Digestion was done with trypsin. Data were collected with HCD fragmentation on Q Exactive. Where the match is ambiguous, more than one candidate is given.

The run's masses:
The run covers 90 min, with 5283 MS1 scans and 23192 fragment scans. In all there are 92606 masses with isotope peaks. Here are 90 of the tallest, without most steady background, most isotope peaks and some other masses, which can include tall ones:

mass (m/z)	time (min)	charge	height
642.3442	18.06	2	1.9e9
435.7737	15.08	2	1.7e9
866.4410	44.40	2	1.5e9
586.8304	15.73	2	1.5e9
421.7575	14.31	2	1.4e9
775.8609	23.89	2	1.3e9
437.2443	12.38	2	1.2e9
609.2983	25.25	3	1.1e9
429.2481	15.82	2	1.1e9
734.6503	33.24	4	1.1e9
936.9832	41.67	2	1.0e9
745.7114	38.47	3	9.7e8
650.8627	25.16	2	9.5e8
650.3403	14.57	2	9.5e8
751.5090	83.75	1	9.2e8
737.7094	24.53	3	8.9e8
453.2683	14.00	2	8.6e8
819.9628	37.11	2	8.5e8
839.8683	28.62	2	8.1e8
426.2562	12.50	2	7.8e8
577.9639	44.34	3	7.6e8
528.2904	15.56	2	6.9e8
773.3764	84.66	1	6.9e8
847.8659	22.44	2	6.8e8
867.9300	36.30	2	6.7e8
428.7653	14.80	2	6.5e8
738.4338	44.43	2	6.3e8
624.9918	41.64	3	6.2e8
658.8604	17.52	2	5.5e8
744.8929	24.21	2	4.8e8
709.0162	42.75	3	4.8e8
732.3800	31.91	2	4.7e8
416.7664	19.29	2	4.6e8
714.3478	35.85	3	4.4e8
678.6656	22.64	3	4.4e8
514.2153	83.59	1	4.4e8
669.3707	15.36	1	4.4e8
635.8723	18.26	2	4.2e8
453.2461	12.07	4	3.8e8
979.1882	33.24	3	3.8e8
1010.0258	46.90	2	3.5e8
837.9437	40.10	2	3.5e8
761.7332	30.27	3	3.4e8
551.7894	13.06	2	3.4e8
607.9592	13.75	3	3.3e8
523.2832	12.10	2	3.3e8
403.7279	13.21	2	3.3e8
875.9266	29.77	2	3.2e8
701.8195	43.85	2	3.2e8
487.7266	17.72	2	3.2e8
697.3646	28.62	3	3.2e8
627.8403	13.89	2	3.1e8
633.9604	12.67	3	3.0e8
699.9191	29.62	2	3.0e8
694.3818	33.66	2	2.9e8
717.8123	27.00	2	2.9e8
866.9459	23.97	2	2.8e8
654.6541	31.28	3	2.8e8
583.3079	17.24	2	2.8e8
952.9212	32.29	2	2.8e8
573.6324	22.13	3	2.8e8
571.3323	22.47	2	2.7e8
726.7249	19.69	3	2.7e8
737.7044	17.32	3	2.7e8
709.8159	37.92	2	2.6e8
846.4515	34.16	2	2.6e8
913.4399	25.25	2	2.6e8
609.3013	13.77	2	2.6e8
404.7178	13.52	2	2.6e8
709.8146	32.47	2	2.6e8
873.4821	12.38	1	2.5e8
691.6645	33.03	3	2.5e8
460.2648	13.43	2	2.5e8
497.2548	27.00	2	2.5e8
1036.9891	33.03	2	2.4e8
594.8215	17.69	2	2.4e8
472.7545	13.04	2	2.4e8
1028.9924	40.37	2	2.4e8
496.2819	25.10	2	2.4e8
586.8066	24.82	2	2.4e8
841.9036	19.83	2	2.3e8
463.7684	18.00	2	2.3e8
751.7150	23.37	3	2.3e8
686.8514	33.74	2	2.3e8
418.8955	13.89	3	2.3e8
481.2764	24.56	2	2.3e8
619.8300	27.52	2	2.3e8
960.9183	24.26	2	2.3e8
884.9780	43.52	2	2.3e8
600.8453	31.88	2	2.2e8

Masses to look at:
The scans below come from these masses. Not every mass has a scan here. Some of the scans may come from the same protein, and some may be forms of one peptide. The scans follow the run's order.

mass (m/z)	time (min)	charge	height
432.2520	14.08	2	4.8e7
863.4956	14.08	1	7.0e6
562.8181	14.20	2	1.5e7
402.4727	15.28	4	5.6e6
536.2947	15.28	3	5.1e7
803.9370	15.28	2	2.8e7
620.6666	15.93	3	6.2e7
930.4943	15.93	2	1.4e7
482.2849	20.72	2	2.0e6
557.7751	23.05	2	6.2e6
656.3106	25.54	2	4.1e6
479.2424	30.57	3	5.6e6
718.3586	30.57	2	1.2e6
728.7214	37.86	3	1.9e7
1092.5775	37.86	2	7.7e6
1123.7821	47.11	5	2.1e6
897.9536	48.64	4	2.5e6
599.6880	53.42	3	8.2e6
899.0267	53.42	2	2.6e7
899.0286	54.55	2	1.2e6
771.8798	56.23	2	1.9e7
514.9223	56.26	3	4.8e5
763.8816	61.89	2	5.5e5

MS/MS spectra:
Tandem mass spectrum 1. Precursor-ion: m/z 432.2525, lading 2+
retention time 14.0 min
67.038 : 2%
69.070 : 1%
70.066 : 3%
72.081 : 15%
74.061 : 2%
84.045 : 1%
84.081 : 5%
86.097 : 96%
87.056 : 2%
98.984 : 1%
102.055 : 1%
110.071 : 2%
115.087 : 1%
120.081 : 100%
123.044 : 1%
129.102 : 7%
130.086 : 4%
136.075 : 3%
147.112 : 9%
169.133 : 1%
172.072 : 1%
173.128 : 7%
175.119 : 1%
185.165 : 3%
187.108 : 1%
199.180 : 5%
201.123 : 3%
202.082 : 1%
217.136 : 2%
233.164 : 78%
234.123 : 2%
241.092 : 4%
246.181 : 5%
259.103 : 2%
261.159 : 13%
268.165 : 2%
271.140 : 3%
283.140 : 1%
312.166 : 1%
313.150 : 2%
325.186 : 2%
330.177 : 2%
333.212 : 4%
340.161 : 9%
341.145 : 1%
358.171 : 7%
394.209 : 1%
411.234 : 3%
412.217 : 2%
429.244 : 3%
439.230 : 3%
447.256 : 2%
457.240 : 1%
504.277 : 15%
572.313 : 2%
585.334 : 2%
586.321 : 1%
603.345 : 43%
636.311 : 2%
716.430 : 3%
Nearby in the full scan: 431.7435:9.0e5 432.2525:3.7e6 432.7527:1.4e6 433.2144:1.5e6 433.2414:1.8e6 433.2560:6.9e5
Peptide: FIVGNSVK (0.98)
From: Dihydrolipoyl dehydrogenase (lpdA, B5Y9P9, Coprothermobacter proteolyticus)
Assigned peaks: imm. F = 120.081; imm. L/I = 86.097; a2 = 233.164; y6 = 603.345; imm. V = 72.081; y5 = 504.277; b2 = 261.159; y1 = 147.112; y1-H2O = 129.102; int(VGNS) = 358.171; y2 = 246.181; imm. K-NH3 = 84.081; y1-NH3 = 130.086; y3 = 333.212; int(GNS-H2O) = 241.092; int(VGN) = 271.140; y4-H2O = 429.244; y7 = 716.430; int(GNS) = 259.103; y4 = 447.256; imm. N = 87.056; y6-H2O = 585.334; int(SV) = 187.108; y6-NH3 = 586.321; int(NS) = 202.082; int(GN) = 172.072

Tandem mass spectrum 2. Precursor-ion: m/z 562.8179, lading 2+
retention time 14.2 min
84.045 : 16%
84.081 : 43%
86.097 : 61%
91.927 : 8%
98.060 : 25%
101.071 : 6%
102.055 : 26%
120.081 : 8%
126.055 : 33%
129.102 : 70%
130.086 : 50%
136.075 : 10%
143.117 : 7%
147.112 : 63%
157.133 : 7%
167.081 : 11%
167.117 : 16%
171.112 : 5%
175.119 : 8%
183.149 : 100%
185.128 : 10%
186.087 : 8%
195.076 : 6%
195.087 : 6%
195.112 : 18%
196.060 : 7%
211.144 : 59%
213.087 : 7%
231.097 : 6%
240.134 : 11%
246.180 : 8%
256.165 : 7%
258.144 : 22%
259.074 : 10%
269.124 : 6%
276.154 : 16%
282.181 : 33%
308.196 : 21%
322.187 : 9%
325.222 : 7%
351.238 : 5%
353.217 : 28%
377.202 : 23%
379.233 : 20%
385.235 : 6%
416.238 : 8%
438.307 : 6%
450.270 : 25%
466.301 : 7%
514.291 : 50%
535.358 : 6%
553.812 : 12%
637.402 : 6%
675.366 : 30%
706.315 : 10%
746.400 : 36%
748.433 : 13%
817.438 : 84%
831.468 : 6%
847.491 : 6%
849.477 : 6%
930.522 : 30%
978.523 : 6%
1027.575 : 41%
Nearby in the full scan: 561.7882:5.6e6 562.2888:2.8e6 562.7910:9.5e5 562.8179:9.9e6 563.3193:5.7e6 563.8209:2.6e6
Peptide: PPLAAIGQTEK (0.99)
From: Dihydrolipoyl dehydrogenase (lpdA, B5Y9P9, Coprothermobacter proteolyticus)
Assigned peaks: int(PL-CO) = 183.149; y8 = 817.438; y1-H2O = 129.102; y1 = 147.112; imm. L/I = 86.097; int(PL) = 211.144; y1-NH3 = 130.086; y10^2 = 514.291; imm. K-NH3 = 84.081; y10 = 1027.575; y7 = 746.400; int(PLA) = 282.181; y9 = 930.522; y6 = 675.366; int(PLAA) = 353.217; imm. E = 102.055; b5 = 450.270; y3 = 377.202; y2-H2O = 258.144; b3 = 308.196; b4 = 379.233; b2 = 195.112; imm. E-H2O = 84.045; y2 = 276.154; a2 = 167.117; b8 = 748.433; precursor-H2O^2 = 553.812; int(LA) = 185.128; int(GQ) = 186.087; int(LA-CO) = 157.133; int(TE-H2O) = 213.087; int(IG-CO) = 143.117; int(LAA) = 256.165; int(PLAAI) = 466.301; imm. Q = 101.071; int(TE) = 231.097; b9 = 849.477; b10 = 978.523; b9-H2O = 831.468; int(IG) = 171.112; a4 = 351.238

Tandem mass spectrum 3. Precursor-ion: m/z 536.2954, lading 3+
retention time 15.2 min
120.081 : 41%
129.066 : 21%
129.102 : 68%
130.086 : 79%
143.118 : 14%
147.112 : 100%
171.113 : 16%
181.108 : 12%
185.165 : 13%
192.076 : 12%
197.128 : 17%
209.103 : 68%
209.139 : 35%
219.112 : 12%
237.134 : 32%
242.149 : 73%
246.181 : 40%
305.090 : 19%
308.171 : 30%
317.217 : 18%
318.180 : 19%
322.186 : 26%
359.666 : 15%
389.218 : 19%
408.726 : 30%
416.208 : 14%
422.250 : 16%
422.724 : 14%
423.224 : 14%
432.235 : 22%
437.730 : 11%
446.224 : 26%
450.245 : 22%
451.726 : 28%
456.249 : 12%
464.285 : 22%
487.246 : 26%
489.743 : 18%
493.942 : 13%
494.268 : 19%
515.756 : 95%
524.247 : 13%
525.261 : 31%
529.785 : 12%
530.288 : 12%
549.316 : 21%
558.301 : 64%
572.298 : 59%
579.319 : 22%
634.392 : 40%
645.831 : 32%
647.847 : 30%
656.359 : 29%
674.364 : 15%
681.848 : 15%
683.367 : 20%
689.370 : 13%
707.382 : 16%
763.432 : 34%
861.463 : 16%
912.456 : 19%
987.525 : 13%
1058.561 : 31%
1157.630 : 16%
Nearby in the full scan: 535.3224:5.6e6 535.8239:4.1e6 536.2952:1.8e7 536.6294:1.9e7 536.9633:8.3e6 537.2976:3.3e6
Peptide: GALAHVASHEGIFAVK (0.99)
From: Dihydrolipoyl dehydrogenase (lpdA, B5Y9P9, Coprothermobacter proteolyticus)
Assigned peaks: y1 = 147.112; b11^2 = 515.756; y1-NH3 = 130.086; b3 = 242.149; int(AH) = 209.103; y1-H2O = 129.102; b12^2 = 572.298; imm. F = 120.081; y2 = 246.181; y6 = 634.392; int(HV-CO) = 209.139; y7 = 763.432; b13^2 = 645.831; int(HV) = 237.134; y10 = 1058.561; int(AHV) = 308.171; y12^2 = 647.847; int(LAH) = 322.186; b10^2 = 487.246; y11^2 = 579.319; b5-H2O = 432.235; b5 = 450.245; y4 = 464.285; b6 = 549.316; b2 = 129.066; y13^2 = 683.367; int(GIFA) = 389.218; y9^2 = 494.268; int(GIF) = 318.180; y3 = 317.217; b8 = 707.382; a5 = 422.250; int(VA) = 171.113; y11 = 1157.630; y13-H2O^2 = 674.364; b9^2+i = 423.224; b9^2 = 422.724; int(VA-CO) = 143.118; y9 = 987.525; b8-H2O = 689.370; precursor-H2O^3 = 530.288; int(AH-CO) = 181.108; int(FA) = 219.112; y10^2 = 529.785

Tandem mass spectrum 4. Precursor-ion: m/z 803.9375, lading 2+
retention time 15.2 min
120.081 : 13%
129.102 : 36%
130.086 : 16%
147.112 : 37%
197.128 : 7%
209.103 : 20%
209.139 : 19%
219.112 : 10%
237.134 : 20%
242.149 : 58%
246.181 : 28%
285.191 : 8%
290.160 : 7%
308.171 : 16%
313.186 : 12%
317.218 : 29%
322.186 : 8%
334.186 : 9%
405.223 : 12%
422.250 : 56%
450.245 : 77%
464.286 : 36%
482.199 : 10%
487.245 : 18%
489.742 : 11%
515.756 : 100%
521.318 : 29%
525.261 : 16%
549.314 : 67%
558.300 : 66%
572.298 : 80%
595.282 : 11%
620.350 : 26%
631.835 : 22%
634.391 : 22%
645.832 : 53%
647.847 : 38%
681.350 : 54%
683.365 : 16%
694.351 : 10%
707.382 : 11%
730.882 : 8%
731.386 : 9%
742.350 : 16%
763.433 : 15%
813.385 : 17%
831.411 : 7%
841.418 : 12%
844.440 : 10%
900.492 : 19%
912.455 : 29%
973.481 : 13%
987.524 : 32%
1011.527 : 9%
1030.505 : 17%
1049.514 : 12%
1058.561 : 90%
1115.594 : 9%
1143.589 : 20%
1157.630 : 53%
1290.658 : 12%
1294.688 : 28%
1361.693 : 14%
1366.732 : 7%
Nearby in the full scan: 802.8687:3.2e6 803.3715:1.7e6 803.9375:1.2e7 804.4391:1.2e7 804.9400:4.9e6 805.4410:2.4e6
Same neutral mass as scan 3, in a different charge state and at about the same time. Shared peaks include that scan's y4, y6, y7, y9, y10, y11, y12^2 and y13^2.
Peptide: GALAHVASHEGIFAVK (0.99)
From: Dihydrolipoyl dehydrogenase (lpdA, B5Y9P9, Coprothermobacter proteolyticus)
Assigned peaks: b11^2 = 515.756; y10 = 1058.561; b12^2 = 572.298; b5 = 450.245; b6 = 549.314; b3 = 242.149; a5 = 422.250; b14^2 = 681.350; y11 = 1157.630; b13^2 = 645.832; y12^2 = 647.847; y1 = 147.112; y1-H2O = 129.102; y4 = 464.286; y9 = 987.524; a6 = 521.318; y3 = 317.218; y12 = 1294.688; y2 = 246.181; b7 = 620.350; y6 = 634.391; int(HV) = 237.134; b12 = 1143.589; int(AH) = 209.103; int(HV-CO) = 209.139; y8 = 900.492; b10^2 = 487.245; b11 = 1030.505; int(AHV) = 308.171; y13^2 = 683.365; y1-NH3 = 130.086; y7 = 763.433; b14 = 1361.693; imm. F = 120.081; b10 = 973.481; b4 = 313.186; b13 = 1290.658; b8 = 707.382; int(FA) = 219.112; b9 = 844.440; a12 = 1115.594; b15^2+i = 731.386; int(LAH) = 322.186; b15^2 = 730.882; a4 = 285.191

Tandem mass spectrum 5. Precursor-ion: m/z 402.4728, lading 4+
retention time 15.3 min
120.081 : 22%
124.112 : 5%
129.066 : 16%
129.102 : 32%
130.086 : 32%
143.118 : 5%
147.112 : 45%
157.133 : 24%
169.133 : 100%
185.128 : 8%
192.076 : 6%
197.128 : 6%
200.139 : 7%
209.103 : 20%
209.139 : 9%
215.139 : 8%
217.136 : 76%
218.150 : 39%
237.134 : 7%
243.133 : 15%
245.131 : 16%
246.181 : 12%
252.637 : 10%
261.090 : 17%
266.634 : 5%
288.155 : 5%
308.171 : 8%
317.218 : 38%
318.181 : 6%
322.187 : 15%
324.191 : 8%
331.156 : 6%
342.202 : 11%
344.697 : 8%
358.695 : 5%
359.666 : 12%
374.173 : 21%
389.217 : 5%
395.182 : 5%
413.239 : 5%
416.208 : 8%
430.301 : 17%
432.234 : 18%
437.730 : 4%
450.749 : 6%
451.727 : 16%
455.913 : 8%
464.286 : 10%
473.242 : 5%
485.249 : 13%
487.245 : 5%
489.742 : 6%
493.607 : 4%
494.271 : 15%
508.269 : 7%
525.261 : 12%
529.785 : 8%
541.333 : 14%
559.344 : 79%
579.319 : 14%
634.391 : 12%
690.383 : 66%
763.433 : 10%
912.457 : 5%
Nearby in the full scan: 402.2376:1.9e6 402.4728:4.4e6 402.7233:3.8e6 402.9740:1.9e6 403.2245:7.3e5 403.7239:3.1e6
Same neutral mass as scan 4, in a different charge state and at about the same time. Recurring here: scan 4's b10^2, y1, y2, y3, y4, y6 and y7.
Peptide: GALAHVASHEGIFAVK (0.99)
From: Dihydrolipoyl dehydrogenase (lpdA, B5Y9P9, Coprothermobacter proteolyticus)
Assigned peaks: y1 = 147.112; y3 = 317.218; y1-H2O = 129.102; y1-NH3 = 130.086; imm. F = 120.081; y12^3 = 432.234; b2 = 129.066; y9^2 = 494.271; int(LAH) = 322.187; y11^2 = 579.319; y2 = 246.181; y6 = 634.391; y4 = 464.286; y7 = 763.433; y10^2 = 529.785; y13^3 = 455.913; int(AHV) = 308.171; y8^2 = 450.749; int(GIF) = 318.181; int(GIFA) = 389.217; b10^2 = 487.245; y14^3 = 493.607

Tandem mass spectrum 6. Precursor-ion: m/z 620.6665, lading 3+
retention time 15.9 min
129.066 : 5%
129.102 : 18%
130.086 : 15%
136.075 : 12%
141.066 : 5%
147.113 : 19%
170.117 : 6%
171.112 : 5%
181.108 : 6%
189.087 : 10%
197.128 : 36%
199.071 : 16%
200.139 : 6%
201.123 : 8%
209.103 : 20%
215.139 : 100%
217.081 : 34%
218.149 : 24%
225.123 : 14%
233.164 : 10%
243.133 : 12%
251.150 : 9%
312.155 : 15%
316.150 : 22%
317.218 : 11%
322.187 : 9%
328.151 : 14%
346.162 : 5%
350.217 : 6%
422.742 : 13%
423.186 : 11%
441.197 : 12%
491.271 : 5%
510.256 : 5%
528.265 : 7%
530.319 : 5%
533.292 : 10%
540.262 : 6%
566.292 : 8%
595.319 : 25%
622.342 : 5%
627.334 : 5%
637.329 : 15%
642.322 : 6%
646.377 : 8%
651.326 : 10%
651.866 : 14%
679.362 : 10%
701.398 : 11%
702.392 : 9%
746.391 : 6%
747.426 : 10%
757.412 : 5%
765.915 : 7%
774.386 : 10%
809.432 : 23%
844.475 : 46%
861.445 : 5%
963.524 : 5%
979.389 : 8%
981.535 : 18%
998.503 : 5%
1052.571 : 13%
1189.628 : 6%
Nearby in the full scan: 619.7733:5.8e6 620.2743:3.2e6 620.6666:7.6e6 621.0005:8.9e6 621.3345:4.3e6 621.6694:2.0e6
Peptide: ELSEVIHAHPTLSEVAK (0.99)
From: Dihydrolipoyl dehydrogenase (lpdA, B5Y9P9, Coprothermobacter proteolyticus)
Assigned peaks: a2 = 215.139; y8 = 844.475; int(SE) = 217.081; y11^2 = 595.319; y2 = 218.149; y15^2 = 809.432; int(SEV) = 316.150; int(HA) = 209.103; y1 = 147.113; y9 = 981.535; y1-H2O = 129.102; int(SE-H2O) = 199.071; y1-NH3 = 130.086; b3-H2O = 312.155; b2-H2O = 225.123; y12^2 = 651.866; y8^2 = 422.742; y10 = 1052.571; b2 = 243.133; b4-H2O = 441.197; y3 = 317.218; y13^2 = 701.398; y7 = 747.426; int(SE-CO) = 189.087; y5 = 533.292; int(IH) = 251.150; int(IHA) = 322.187; y6 = 646.377; y2-NH3 = 201.123; y14^2 = 765.915; int(PTLSE) = 528.265; y11 = 1189.628; int(HA-CO) = 181.108; b5-H2O = 540.262; int(VIH) = 350.217; y2-H2O = 200.139; b9-H2O = 998.503; int(HAH) = 346.162; b8-H2O = 861.445; int(PTLSEV) = 627.334; y9-H2O = 963.524; int(VA) = 171.112; y9^2 = 491.271

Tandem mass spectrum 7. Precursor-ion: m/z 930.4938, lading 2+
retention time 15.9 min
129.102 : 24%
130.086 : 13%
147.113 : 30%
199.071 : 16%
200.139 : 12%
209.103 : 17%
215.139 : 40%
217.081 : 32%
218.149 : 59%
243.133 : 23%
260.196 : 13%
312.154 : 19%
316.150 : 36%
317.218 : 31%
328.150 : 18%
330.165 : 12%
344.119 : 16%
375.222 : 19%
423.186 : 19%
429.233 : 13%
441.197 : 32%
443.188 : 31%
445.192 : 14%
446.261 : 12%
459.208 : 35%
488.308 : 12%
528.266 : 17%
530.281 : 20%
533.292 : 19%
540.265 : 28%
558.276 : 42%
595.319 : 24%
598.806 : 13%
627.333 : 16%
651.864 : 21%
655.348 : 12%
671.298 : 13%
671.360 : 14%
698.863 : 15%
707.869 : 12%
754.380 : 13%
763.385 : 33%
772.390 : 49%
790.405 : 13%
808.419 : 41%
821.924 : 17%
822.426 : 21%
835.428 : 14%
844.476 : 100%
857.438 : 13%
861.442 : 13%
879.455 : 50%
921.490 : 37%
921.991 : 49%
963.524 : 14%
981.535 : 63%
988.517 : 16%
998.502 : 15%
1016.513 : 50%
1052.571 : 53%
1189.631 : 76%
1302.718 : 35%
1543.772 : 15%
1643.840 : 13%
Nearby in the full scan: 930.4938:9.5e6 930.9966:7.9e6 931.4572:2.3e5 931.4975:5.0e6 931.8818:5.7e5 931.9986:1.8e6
The same neutral mass as scan 6, at another charge and at about the same time. Recurring here: scan 6's y3, y5, y8, y9, y10, y11, y11^2 and y12^2.
Peptide: ELSEVIHAHPTLSEVAK (0.99)
From: Dihydrolipoyl dehydrogenase (lpdA, B5Y9P9, Coprothermobacter proteolyticus)
Assigned peaks: y8 = 844.476; y11 = 1189.631; y9 = 981.535; y2 = 218.149; y10 = 1052.571; b8 = 879.455; b9 = 1016.513; b14^2 = 772.390; precursor-H2O^2+i = 921.991; b5 = 558.276; b7 = 808.419; a2 = 215.139; precursor-H2O^2 = 921.490; int(SEV) = 316.150; b4 = 459.208; y12 = 1302.718; b14-H2O^2 = 763.385; int(SE) = 217.081; b4-H2O = 441.197; y3 = 317.218; y1 = 147.113; b5-H2O = 540.265; y1-H2O = 129.102; y11^2 = 595.319; b2 = 243.133; y12^2 = 651.864; b15^2+i = 822.426; a5 = 530.281; b3-H2O = 312.154; y5 = 533.292; int(PTLSE) = 528.266; int(HA) = 209.103; b15^2 = 821.924; a9 = 988.517; int(PTLSEV) = 627.333; int(SE-H2O) = 199.071; b9-H2O = 998.502; b13-H2O^2 = 698.863; b14 = 1543.772; y9-H2O = 963.524; b6 = 671.360; b8-H2O = 861.442; y4-NH3 = 429.233; y1-NH3 = 130.086; b11-H2O^2 = 598.806; b16^2 = 857.438; b7-H2O = 790.405; y4 = 446.261; b13^2 = 707.869; b3 = 330.165; b12-H2O^2 = 655.348; y2-H2O = 200.139

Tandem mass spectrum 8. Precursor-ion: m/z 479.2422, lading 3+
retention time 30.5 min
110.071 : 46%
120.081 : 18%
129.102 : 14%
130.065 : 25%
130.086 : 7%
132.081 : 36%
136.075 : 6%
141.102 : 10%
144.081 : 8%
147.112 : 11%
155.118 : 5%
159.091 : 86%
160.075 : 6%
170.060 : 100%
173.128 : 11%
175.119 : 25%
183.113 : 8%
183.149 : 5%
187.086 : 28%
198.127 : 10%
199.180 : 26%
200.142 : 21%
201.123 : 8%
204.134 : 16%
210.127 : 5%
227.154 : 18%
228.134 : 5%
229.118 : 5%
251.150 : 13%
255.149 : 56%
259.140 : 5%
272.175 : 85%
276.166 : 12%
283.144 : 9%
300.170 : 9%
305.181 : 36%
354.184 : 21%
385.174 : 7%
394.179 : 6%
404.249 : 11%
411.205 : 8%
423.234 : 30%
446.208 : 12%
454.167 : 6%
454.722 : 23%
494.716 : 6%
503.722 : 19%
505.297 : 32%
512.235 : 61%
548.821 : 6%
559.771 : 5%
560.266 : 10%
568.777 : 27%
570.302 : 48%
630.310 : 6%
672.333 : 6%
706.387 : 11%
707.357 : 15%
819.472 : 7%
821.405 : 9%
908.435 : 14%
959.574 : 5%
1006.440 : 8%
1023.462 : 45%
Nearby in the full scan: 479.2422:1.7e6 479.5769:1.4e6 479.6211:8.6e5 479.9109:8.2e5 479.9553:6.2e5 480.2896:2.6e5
Peptide: WIIN[+0.9840]SNHFFTR (0.99)
From: Dihydrolipoyl dehydrogenase (lpdA, B5Y9P9, Coprothermobacter proteolyticus)
Assigned peaks: imm. W = 159.091; a2 = 272.175; y8^2 = 512.235; y4 = 570.302; imm. H = 110.071; y8 = 1023.462; y3 = 423.234; y9^2 = 568.777; y1 = 175.119; y7^2 = 454.722; y5^2 = 354.184; y8-NH3^2 = 503.722; imm. F = 120.081; y5 = 707.357; y7 = 908.435; y7-NH3^2 = 446.208; y2 = 276.166; y9-NH3^2 = 560.266; y6 = 821.405; b2 = 300.170; int(IN[+0.9840]-CO) = 201.123; y6^2 = 411.205; y8-NH3 = 1006.440; int(N[+0.9840]SNH) = 454.167; int(IN[+0.9840]) = 229.118; y9-H2O^2 = 559.771; y2-NH3 = 259.140

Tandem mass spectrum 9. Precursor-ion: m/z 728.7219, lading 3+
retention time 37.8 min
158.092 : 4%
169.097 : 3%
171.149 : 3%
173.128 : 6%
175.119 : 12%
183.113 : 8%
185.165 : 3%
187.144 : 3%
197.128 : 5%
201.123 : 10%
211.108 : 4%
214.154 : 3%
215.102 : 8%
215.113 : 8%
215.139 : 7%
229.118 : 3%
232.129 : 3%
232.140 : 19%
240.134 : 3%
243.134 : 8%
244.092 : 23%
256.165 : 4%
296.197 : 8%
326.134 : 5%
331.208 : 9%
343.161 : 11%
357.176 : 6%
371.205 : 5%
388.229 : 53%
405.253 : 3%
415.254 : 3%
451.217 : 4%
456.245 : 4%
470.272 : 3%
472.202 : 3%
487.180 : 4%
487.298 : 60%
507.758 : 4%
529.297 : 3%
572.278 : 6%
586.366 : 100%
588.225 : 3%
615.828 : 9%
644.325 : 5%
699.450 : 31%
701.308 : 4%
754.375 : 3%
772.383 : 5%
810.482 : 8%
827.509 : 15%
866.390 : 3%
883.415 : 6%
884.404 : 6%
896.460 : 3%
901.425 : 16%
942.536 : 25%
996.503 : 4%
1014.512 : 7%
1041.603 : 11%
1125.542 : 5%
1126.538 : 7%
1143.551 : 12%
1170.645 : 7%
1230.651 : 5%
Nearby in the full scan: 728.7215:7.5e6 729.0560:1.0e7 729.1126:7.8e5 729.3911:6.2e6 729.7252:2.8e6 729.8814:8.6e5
Peptide: VTLTNDQELEVDQIVVGVGR (0.99)
From: Dihydrolipoyl dehydrogenase (lpdA, B5Y9P9, Coprothermobacter proteolyticus)
Assigned peaks: y6 = 586.366; y5 = 487.298; y4 = 388.229; y7 = 699.450; y9 = 942.536; int(DQ) = 244.092; y2 = 232.140; b8 = 901.425; y8 = 827.509; b10 = 1143.551; y1 = 175.119; int(VDQ) = 343.161; y10 = 1041.603; b2 = 201.123; y3 = 331.208; y8-NH3 = 810.482; int(VD) = 215.102; b3-H2O = 296.197; b2-H2O = 183.113; int(EL) = 243.134; y2-NH3 = 215.113; b9 = 1014.512; b10-H2O+i = 1126.538; int(TL) = 215.139; y11 = 1170.645; b8-H2O = 883.415; a2 = 173.128; int(DQI) = 357.176; b8-NH3 = 884.404; int(TL-H2O) = 197.128; b7 = 772.383; b10-H2O = 1125.542; b6 = 644.325; y4-NH3 = 371.205; y1-NH3 = 158.092; int(VVG) = 256.165; int(VDQI) = 456.245; int(EV-H2O) = 211.108; int(NDQE) = 487.180; b9-H2O = 996.503; b4 = 415.254; y5-NH3 = 470.272; int(TL-CO) = 187.144; int(EVDQ) = 472.202; b7-H2O = 754.375; b5 = 529.297; int(EV) = 229.118

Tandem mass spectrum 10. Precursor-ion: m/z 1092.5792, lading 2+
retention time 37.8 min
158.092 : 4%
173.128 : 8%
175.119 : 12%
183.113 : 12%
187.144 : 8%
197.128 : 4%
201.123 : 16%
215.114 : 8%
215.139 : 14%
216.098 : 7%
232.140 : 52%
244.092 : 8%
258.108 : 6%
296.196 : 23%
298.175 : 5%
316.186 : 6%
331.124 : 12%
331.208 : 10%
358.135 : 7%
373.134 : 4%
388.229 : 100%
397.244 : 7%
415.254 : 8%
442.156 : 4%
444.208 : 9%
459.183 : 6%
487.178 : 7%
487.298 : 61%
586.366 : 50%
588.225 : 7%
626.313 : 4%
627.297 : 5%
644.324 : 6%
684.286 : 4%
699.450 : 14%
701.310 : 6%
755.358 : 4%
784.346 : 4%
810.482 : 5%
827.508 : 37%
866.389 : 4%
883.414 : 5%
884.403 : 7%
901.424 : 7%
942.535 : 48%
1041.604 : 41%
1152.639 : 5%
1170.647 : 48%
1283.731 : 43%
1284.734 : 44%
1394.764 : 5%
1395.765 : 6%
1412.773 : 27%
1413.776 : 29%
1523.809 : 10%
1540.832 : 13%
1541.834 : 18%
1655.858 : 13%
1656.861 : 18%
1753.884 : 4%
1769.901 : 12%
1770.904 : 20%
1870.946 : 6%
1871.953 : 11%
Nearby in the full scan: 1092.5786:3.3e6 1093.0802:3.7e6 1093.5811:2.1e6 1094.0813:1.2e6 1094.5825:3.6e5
The same neutral mass as scan 9, at another charge and at about the same time. Recurring here: scan 9's y4, y5, y6, y7, y8, y9, y10 and y11.
Peptide: VTLTNDQELEVDQIVVGVGR (0.99)
From: Dihydrolipoyl dehydrogenase (lpdA, B5Y9P9, Coprothermobacter proteolyticus)
Assigned peaks: y4 = 388.229; y5 = 487.298; y2 = 232.140; y6 = 586.366; y9 = 942.535; y11 = 1170.647; y12+i = 1284.734; y12 = 1283.731; y10 = 1041.604; y8 = 827.508; y13+i = 1413.776; y13 = 1412.773; b3-H2O = 296.196; y16+i = 1770.904; y14+i = 1541.834; y15+i = 1656.861; b2 = 201.123; int(TL) = 215.139; y7 = 699.450; y14 = 1540.832; y15 = 1655.858; y16 = 1769.901; b2-H2O = 183.113; y1 = 175.119; int(TND) = 331.124; y17+i = 1871.953; y14-NH3 = 1523.809; y3 = 331.208; int(LTND) = 444.208; int(TL-CO) = 187.144; b4 = 415.254; int(DQ) = 244.092; a2 = 173.128; y2-NH3 = 215.114; b4-H2O = 397.244; int(NDQE) = 487.178; b8-NH3 = 884.403; int(TN) = 216.098; int(NDQ) = 358.135; b8 = 901.424; int(QE) = 258.108; y17 = 1870.946; y13-H2O+i = 1395.765; b6 = 644.324; int(TNDQ) = 459.183; int(TLT) = 316.186; y8-NH3 = 810.482; y11-H2O = 1152.639; int(TLT-H2O) = 298.175; b6-NH3 = 627.297; y13-H2O = 1394.764; b8-H2O = 883.414; b7-NH3 = 755.358; int(DQE) = 373.134; int(TL-H2O) = 197.128; y1-NH3 = 158.092; b6-H2O = 626.313

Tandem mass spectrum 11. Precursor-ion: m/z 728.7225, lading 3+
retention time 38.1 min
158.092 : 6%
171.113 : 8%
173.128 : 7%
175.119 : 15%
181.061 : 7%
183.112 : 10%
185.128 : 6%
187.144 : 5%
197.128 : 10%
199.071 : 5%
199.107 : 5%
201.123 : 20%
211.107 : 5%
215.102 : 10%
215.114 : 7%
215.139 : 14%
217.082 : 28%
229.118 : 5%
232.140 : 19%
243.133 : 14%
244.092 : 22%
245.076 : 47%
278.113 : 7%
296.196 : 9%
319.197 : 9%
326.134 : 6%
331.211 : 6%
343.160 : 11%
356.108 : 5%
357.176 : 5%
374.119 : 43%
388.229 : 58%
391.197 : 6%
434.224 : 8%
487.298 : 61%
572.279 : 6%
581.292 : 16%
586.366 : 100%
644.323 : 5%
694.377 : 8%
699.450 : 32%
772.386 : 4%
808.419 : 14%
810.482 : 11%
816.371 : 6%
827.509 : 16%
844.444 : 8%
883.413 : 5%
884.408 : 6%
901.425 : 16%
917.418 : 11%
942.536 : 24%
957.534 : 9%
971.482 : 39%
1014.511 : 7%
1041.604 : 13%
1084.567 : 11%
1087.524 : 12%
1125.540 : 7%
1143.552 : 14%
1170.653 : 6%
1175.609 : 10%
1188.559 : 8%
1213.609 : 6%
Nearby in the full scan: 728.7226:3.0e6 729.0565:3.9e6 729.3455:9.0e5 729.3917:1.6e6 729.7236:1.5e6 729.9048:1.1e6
The same precursor as scan 9 and at about the same time. Recurring here: scan 9's y4, y5, y6, y7, y8, y9, y10 and y11.
Peptide: VTLTNDQELEVDQIVVGVGR (0.99)
From: Dihydrolipoyl dehydrogenase (lpdA, B5Y9P9, Coprothermobacter proteolyticus)
Assigned peaks: y6 = 586.366; y5 = 487.298; y4 = 388.229; y7 = 699.450; y9 = 942.536; int(DQ) = 244.092; b2 = 201.123; y2 = 232.140; b8 = 901.425; y8 = 827.509; y1 = 175.119; int(EL) = 243.133; int(TL) = 215.139; b10 = 1143.552; y10 = 1041.604; int(VDQ) = 343.160; y8-NH3 = 810.482; int(VD) = 215.102; b2-H2O = 183.112; int(TL-H2O) = 197.128; b3-H2O = 296.196; y2-NH3 = 215.114; a2 = 173.128; b10-H2O = 1125.540; b9 = 1014.511; y3 = 331.211; y11 = 1170.653; y1-NH3 = 158.092; b8-H2O+i = 884.408; b8-H2O = 883.413; int(TL-CO) = 187.144; int(EV) = 229.118; int(DQI) = 357.176; b6 = 644.323; int(EV-H2O) = 211.107; b7 = 772.386

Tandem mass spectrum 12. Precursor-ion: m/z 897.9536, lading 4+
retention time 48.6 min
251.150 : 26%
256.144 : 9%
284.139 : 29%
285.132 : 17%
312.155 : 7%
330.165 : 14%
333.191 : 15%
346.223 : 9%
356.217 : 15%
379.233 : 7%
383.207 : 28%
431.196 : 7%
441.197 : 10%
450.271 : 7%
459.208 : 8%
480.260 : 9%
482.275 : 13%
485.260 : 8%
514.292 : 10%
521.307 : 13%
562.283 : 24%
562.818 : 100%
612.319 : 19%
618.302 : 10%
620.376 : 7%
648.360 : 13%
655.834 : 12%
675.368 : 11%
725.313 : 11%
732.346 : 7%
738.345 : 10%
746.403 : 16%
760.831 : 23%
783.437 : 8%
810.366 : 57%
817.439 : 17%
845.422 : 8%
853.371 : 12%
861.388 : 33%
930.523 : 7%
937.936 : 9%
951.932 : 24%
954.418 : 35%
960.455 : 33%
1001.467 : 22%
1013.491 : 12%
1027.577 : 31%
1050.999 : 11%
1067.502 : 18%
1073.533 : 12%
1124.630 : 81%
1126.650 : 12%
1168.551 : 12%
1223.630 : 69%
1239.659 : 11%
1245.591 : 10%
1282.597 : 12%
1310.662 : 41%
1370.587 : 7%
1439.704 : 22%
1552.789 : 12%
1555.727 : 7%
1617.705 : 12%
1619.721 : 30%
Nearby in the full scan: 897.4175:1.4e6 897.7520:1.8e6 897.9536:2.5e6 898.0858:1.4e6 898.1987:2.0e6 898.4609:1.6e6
Peptide: HILGEAKEMDWHAVPWVVFTDPPLAAIGQTEK with an M+3 precursor (0.90)
From: Dihydrolipoyl dehydrogenase (lpdA, B5Y9P9, Coprothermobacter proteolyticus)
Assigned peaks: y11^2 = 562.818; y11 = 1124.630; y10 = 1027.577; int(VPW) = 383.207; b2 = 251.150; y5 = 562.283; y8 = 817.439; y7 = 746.403; int(VPWV) = 482.275; y6 = 675.368; y12 = 1239.659; y10^2 = 514.292; b3-H2O = 346.223; y9 = 930.523; int(PPLAA) = 450.271; int(PPLA) = 379.233

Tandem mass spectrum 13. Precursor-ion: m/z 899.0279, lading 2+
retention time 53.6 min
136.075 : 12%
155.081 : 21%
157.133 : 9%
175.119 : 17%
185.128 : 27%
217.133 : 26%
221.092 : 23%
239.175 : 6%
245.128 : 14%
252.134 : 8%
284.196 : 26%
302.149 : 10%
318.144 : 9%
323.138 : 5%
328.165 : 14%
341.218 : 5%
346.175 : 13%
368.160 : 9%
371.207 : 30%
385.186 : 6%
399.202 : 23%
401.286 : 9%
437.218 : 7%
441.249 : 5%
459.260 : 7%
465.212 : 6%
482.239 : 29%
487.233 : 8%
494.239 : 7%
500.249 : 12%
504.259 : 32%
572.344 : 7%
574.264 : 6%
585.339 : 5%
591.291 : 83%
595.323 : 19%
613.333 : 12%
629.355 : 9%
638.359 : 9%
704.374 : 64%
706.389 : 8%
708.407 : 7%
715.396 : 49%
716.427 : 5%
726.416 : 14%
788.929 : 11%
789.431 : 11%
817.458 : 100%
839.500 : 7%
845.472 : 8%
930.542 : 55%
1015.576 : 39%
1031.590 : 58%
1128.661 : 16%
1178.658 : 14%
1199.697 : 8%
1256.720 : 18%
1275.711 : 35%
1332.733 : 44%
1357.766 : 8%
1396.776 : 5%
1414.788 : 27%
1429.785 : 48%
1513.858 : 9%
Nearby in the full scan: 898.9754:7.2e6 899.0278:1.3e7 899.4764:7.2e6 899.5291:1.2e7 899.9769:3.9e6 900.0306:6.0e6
Peptide: ALVVGTGAIGLELSDILR (0.99)
From: Dihydrolipoyl dehydrogenase (lpdA, B5Y9P9, Coprothermobacter proteolyticus)
Assigned peaks: y9 = 1015.576; b2 = 185.128; y14 = 1414.788; b3 = 284.196; y12 = 1256.720; y1 = 175.119; y10 = 1128.661; a2 = 157.133; y3 = 401.286; y15 = 1513.858; y13 = 1357.766; y7 = 845.472; y11 = 1199.697; b10 = 839.500; y6 = 716.427; y5-H2O = 585.339; b15 = 1396.776
Looks chimeric with: YGFPGPFTILISPTMR [z=2] - b2 = 221.092; b3 = 368.160; b4 = 465.212; y4 = 504.259; y5 = 591.291; y6 = 704.374; y7 = 817.458; y8 = 930.542; y9 = 1031.590; y10 = 1178.658; y11 = 1275.711; y12 = 1332.733; y13 = 1429.785

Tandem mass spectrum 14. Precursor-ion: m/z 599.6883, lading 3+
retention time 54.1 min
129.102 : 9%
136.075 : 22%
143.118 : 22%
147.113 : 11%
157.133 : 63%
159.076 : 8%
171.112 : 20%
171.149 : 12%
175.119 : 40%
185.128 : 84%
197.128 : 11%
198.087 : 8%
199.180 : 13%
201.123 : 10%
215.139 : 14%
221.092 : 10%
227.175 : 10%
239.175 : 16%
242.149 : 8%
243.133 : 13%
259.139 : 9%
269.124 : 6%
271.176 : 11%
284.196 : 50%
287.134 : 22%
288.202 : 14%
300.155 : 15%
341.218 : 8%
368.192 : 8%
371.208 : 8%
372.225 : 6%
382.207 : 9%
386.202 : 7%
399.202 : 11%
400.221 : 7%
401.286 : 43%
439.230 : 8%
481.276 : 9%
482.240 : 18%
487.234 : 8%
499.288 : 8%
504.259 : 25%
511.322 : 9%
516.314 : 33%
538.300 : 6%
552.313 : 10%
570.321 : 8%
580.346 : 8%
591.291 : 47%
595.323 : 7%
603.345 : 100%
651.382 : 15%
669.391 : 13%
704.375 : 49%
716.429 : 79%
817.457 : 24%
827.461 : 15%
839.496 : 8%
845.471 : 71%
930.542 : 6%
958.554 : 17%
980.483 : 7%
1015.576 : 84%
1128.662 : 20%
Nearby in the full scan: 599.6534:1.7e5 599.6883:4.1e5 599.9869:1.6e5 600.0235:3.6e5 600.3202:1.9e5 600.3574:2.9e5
Same neutral mass as scan 13, in a different charge state and at about the same time. The peaks in common include scan 13's b3, b10, y1, y3, y6, y7, y9 and y10.
Peptide: ALVVGTGAIGLELSDILR (0.99)
From: Dihydrolipoyl dehydrogenase (lpdA, B5Y9P9, Coprothermobacter proteolyticus)
Assigned peaks: y5 = 603.345; y9 = 1015.576; b2 = 185.128; y6 = 716.429; y7 = 845.471; a2 = 157.133; b3 = 284.196; y3 = 401.286; y1 = 175.119; y4 = 516.314; int(IG-CO) = 143.118; int(GTGA) = 287.134; int(IG) = 171.112; y10 = 1128.662; y8 = 958.554; int(GLE) = 300.155; b8-H2O = 651.382; y7-H2O = 827.461; y2 = 288.202; int(LE-CO) = 215.139; b8 = 669.391; int(LE) = 243.133; int(IL-CO) = 199.180; y2-NH3 = 271.176; int(LS) = 201.123; int(IL) = 227.175; b10 = 839.496; int(GT) = 159.076; int(GAI) = 242.149; y4-NH3 = 499.288; b7-H2O = 580.346
Looks chimeric with: YGFPGPFTILISPTMR [z=3] - b2 = 221.092; y4 = 504.259; y5 = 591.291; y6 = 704.375; y7 = 817.457; y8 = 930.542; b9 = 980.483

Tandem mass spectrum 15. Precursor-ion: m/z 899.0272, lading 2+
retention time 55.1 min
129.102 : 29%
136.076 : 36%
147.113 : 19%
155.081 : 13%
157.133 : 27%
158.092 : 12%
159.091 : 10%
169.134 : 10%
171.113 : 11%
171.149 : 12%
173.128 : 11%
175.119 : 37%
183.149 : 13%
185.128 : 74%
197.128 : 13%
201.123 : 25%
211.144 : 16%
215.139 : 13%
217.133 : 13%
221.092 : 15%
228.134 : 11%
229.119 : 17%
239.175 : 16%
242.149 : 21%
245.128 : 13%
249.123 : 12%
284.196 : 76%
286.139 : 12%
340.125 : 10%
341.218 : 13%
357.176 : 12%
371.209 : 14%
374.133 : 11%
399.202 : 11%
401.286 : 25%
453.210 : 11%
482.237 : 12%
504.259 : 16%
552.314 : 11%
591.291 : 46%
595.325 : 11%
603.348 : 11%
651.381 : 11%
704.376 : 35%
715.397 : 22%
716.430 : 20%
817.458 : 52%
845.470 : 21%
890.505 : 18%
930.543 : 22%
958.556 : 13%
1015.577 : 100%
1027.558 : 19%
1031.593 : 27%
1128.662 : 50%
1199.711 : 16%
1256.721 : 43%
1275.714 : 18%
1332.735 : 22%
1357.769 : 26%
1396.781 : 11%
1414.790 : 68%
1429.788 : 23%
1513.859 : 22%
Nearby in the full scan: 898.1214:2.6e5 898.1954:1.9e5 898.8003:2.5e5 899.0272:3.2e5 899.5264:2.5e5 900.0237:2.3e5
Same precursor as scan 13. The peaks in common include that scan's y6, y7, y9, y10, y12, y13, y14 and y15.
Peptide: ALVVGTGAIGLELSDILR (0.99)
From: Dihydrolipoyl dehydrogenase (lpdA, B5Y9P9, Coprothermobacter proteolyticus)
Assigned peaks: y9 = 1015.577; b3 = 284.196; b2 = 185.128; y14 = 1414.790; y10 = 1128.662; y12 = 1256.721; y1 = 175.119; a2 = 157.133; y13 = 1357.769; int(LS) = 201.123; y3 = 401.286; y15 = 1513.859; y7 = 845.470; int(GAI) = 242.149; y6 = 716.430; int(DI) = 229.119; y8 = 958.556; y1-NH3 = 158.092; y5 = 603.348; int(LS-CO) = 173.128; int(IG) = 171.113; b8-H2O = 651.381
Looks chimeric with: YGFPGPFTILISPTMR [z=2] - b2 = 221.092; y4 = 504.259; y5 = 591.291; y6 = 704.376; y7 = 817.458; y8 = 930.543; y9 = 1031.593; y11 = 1275.714; y12 = 1332.735; y13 = 1429.788

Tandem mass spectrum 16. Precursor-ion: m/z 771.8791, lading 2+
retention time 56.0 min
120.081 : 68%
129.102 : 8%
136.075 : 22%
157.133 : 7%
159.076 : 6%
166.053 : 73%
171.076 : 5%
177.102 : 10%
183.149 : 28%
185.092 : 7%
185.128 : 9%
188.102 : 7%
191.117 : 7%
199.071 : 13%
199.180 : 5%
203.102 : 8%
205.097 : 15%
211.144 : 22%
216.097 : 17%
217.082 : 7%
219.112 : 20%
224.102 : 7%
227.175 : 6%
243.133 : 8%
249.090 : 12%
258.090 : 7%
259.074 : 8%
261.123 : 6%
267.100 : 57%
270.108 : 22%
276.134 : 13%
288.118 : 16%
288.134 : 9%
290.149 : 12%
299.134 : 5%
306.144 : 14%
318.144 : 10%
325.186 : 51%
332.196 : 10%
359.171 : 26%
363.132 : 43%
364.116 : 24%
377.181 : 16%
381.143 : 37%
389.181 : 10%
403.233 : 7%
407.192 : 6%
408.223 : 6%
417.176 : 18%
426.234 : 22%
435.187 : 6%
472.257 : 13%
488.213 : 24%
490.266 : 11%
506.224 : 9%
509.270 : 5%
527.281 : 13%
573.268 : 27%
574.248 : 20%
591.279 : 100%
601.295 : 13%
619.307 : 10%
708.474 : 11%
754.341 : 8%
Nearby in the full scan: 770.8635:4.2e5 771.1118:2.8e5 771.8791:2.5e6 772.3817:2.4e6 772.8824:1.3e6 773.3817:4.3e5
Peptide: ESAFALLGYPINTM[+15.9949] (0.99)
From: Dihydrolipoyl dehydrogenase (lpdA, B5Y9P9, Coprothermobacter proteolyticus)
Assigned peaks: y5 = 591.279; y1 = 166.053; imm. F = 120.081; y2 = 267.100; int(PIN) = 325.186; y3-H2O = 363.132; y3 = 381.143; int(PI-CO) = 183.149; y5-H2O = 573.268; b5-H2O = 488.213; y3-NH3 = 364.116; b3-H2O = 270.108; imm. Y = 136.075; int(PI) = 211.144; int(PINT) = 426.234; y5-NH3 = 574.248; int(AF) = 219.112; b4-H2O = 417.176; int(NT) = 216.097; b3 = 288.118; int(SAFA) = 377.181; int(SAF) = 306.144; y5-CH4SO = 527.281; b2-H2O = 199.071; b6-H2O = 601.295; int(AFA) = 290.149; y2-H2O = 249.090; int(FAL) = 332.196; b6 = 619.307; int(GYP) = 318.144; b5 = 506.224; int(AL) = 185.128; int(SAF-H2O) = 288.134; y2-CH4SO = 203.102; y6 = 754.341; int(AFAL) = 403.233; int(AL-CO) = 157.133; b2 = 217.082; int(AF-CO) = 191.117; int(NT-CO) = 188.102; int(LL) = 227.175; int(YP) = 261.123; a4 = 407.192; int(SA) = 159.076; b4 = 435.187; int(LL-CO) = 199.180

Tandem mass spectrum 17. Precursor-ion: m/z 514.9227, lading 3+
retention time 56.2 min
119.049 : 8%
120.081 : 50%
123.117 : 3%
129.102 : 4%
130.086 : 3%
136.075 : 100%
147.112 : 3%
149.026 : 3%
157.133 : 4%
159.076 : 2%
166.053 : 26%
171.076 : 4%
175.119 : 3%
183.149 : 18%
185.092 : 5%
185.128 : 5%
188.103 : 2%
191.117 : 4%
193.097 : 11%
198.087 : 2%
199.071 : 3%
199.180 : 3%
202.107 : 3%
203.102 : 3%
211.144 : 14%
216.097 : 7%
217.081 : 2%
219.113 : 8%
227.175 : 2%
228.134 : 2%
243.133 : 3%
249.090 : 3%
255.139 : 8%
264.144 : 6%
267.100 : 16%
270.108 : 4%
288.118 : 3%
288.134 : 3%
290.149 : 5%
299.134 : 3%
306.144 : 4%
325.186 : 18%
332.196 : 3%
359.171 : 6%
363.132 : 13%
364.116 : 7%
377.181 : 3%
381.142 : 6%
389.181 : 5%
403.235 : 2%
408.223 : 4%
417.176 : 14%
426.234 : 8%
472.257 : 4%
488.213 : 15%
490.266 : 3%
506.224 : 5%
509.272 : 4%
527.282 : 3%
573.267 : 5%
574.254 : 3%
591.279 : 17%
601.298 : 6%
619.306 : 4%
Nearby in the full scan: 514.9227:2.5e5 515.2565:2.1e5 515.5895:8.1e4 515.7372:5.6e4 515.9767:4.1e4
Same neutral mass as scan 16, in a different charge state and at about the same time. The peaks in common include scan 16's b2, b3, b5, b6, y1, y2, y3 and y5.
Peptide: ESAFALLGYPINTM[+15.9949] (0.99)
From: Dihydrolipoyl dehydrogenase (lpdA, B5Y9P9, Coprothermobacter proteolyticus)
Assigned peaks: imm. Y = 136.075; imm. F = 120.081; y1 = 166.053; int(PI-CO) = 183.149; int(PIN) = 325.186; y5 = 591.279; y2 = 267.100; b5-H2O = 488.213; b4-H2O = 417.176; int(PI) = 211.144; y3-H2O = 363.132; int(AF) = 219.113; int(PINT) = 426.234; int(NT) = 216.097; y3-NH3 = 364.116; y3 = 381.142; b6-H2O = 601.298; y5-H2O = 573.267; b5 = 506.224; int(AL) = 185.128; int(AFA) = 290.149; b3-H2O = 270.108; int(AL-CO) = 157.133; int(AF-CO) = 191.117; b6 = 619.306; int(SAF) = 306.144; y5-CH4SO = 527.282; b3 = 288.118; b2-H2O = 199.071; y5-NH3 = 574.254; int(SAFA) = 377.181; int(SAF-H2O) = 288.134; int(LL-CO) = 199.180; y2-H2O = 249.090; y2-CH4SO = 203.102; int(FAL) = 332.196; int(NT-H2O) = 198.087; int(NT-CO) = 188.103; int(IN) = 228.134; int(AFAL) = 403.235; b2 = 217.081; int(SA) = 159.076; int(LL) = 227.175

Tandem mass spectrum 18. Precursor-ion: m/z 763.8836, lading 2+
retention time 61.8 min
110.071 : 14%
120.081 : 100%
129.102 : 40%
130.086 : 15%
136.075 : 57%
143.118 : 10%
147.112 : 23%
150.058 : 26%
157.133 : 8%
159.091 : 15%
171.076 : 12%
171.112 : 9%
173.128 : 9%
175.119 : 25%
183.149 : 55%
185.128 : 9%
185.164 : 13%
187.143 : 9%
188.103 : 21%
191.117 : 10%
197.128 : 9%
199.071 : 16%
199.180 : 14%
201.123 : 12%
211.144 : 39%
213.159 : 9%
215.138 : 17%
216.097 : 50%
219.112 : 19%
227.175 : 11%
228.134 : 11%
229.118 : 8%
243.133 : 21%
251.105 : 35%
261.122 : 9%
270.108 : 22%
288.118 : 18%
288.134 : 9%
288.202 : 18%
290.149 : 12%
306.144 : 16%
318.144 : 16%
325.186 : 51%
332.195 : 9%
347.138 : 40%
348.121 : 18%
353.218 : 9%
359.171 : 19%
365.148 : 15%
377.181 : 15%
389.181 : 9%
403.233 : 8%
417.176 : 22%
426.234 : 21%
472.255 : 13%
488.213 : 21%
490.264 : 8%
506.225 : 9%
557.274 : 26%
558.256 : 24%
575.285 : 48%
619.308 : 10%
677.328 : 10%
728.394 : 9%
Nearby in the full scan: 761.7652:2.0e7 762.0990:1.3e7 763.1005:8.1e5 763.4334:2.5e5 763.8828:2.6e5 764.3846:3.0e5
Relative to scan 16, the neutral mass is about 15.99 Da lighter. Shared peaks include scan 16's b3, b5 and b6. Shifted by that mass: that scan's y1 to 150.058, y2 to 251.105, y3 to 365.148, y5 to 575.285.
Peptide: ESAFALLGYPINTM (0.99)
From: Dihydrolipoyl dehydrogenase (lpdA, B5Y9P9, Coprothermobacter proteolyticus)
Assigned peaks: imm. F = 120.081; imm. Y = 136.075; int(PIN) = 325.186; y5 = 575.285; y3-H2O = 347.138; y2 = 251.105; y1 = 150.058; y5-H2O = 557.274; y5-NH3 = 558.256; b3-H2O = 270.108; b4-H2O = 417.176; int(PINT) = 426.234; b5-H2O = 488.213; b3 = 288.118; y3-NH3 = 348.121; b2-H2O = 199.071; int(SAF) = 306.144; int(GYP) = 318.144; int(SAFA) = 377.181; y3 = 365.148; int(AFA) = 290.149; b6 = 619.308; int(SAF-H2O) = 288.134; int(FAL) = 332.195; b5 = 506.225; int(AFAL) = 403.233

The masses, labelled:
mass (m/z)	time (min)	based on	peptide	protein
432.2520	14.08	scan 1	FIVGNSVK	lpdA
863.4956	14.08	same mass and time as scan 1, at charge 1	FIVGNSVK	lpdA
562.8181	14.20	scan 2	PPLAAIGQTEK	lpdA
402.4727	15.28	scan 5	GALAHVASHEGIFAVK	lpdA
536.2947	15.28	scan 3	GALAHVASHEGIFAVK	lpdA
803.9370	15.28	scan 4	GALAHVASHEGIFAVK	lpdA
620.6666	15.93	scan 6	ELSEVIHAHPTLSEVAK	lpdA
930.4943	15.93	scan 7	ELSEVIHAHPTLSEVAK	lpdA
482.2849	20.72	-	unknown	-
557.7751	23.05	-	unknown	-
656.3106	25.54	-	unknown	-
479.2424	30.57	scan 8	WIIN[+0.9840]SNHFFTR	lpdA
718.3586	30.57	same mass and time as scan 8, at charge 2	WIIN[+0.9840]SNHFFTR	lpdA
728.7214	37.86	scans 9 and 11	VTLTNDQELEVDQIVVGVGR	lpdA
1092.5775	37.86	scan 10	VTLTNDQELEVDQIVVGVGR	lpdA
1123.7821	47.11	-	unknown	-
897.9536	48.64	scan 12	HILGEAKEMDWHAVPWVVFTDPPLAAIGQTEK with an M+3 precursor	lpdA
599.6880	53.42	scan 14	ALVVGTGAIGLELSDILR	lpdA
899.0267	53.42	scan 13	ALVVGTGAIGLELSDILR	lpdA
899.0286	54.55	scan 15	ALVVGTGAIGLELSDILR	lpdA
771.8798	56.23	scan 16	ESAFALLGYPINTM[+15.9949]	lpdA
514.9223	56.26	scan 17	ESAFALLGYPINTM[+15.9949]	lpdA
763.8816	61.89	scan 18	ESAFALLGYPINTM	lpdA

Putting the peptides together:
- Scans 1, 2, 3, 4, 5, 6, 7, 8, 9, 10, 11, 12, 13, 14, 15, 16, 17 and 18: 9 peptides of Dihydrolipoyl dehydrogenase (lpdA, B5Y9P9, Coprothermobacter proteolyticus). These scans cover residues 150-160, 167-184, 222-229, 240-259, 305-352 and 424-454 of its 454 residues.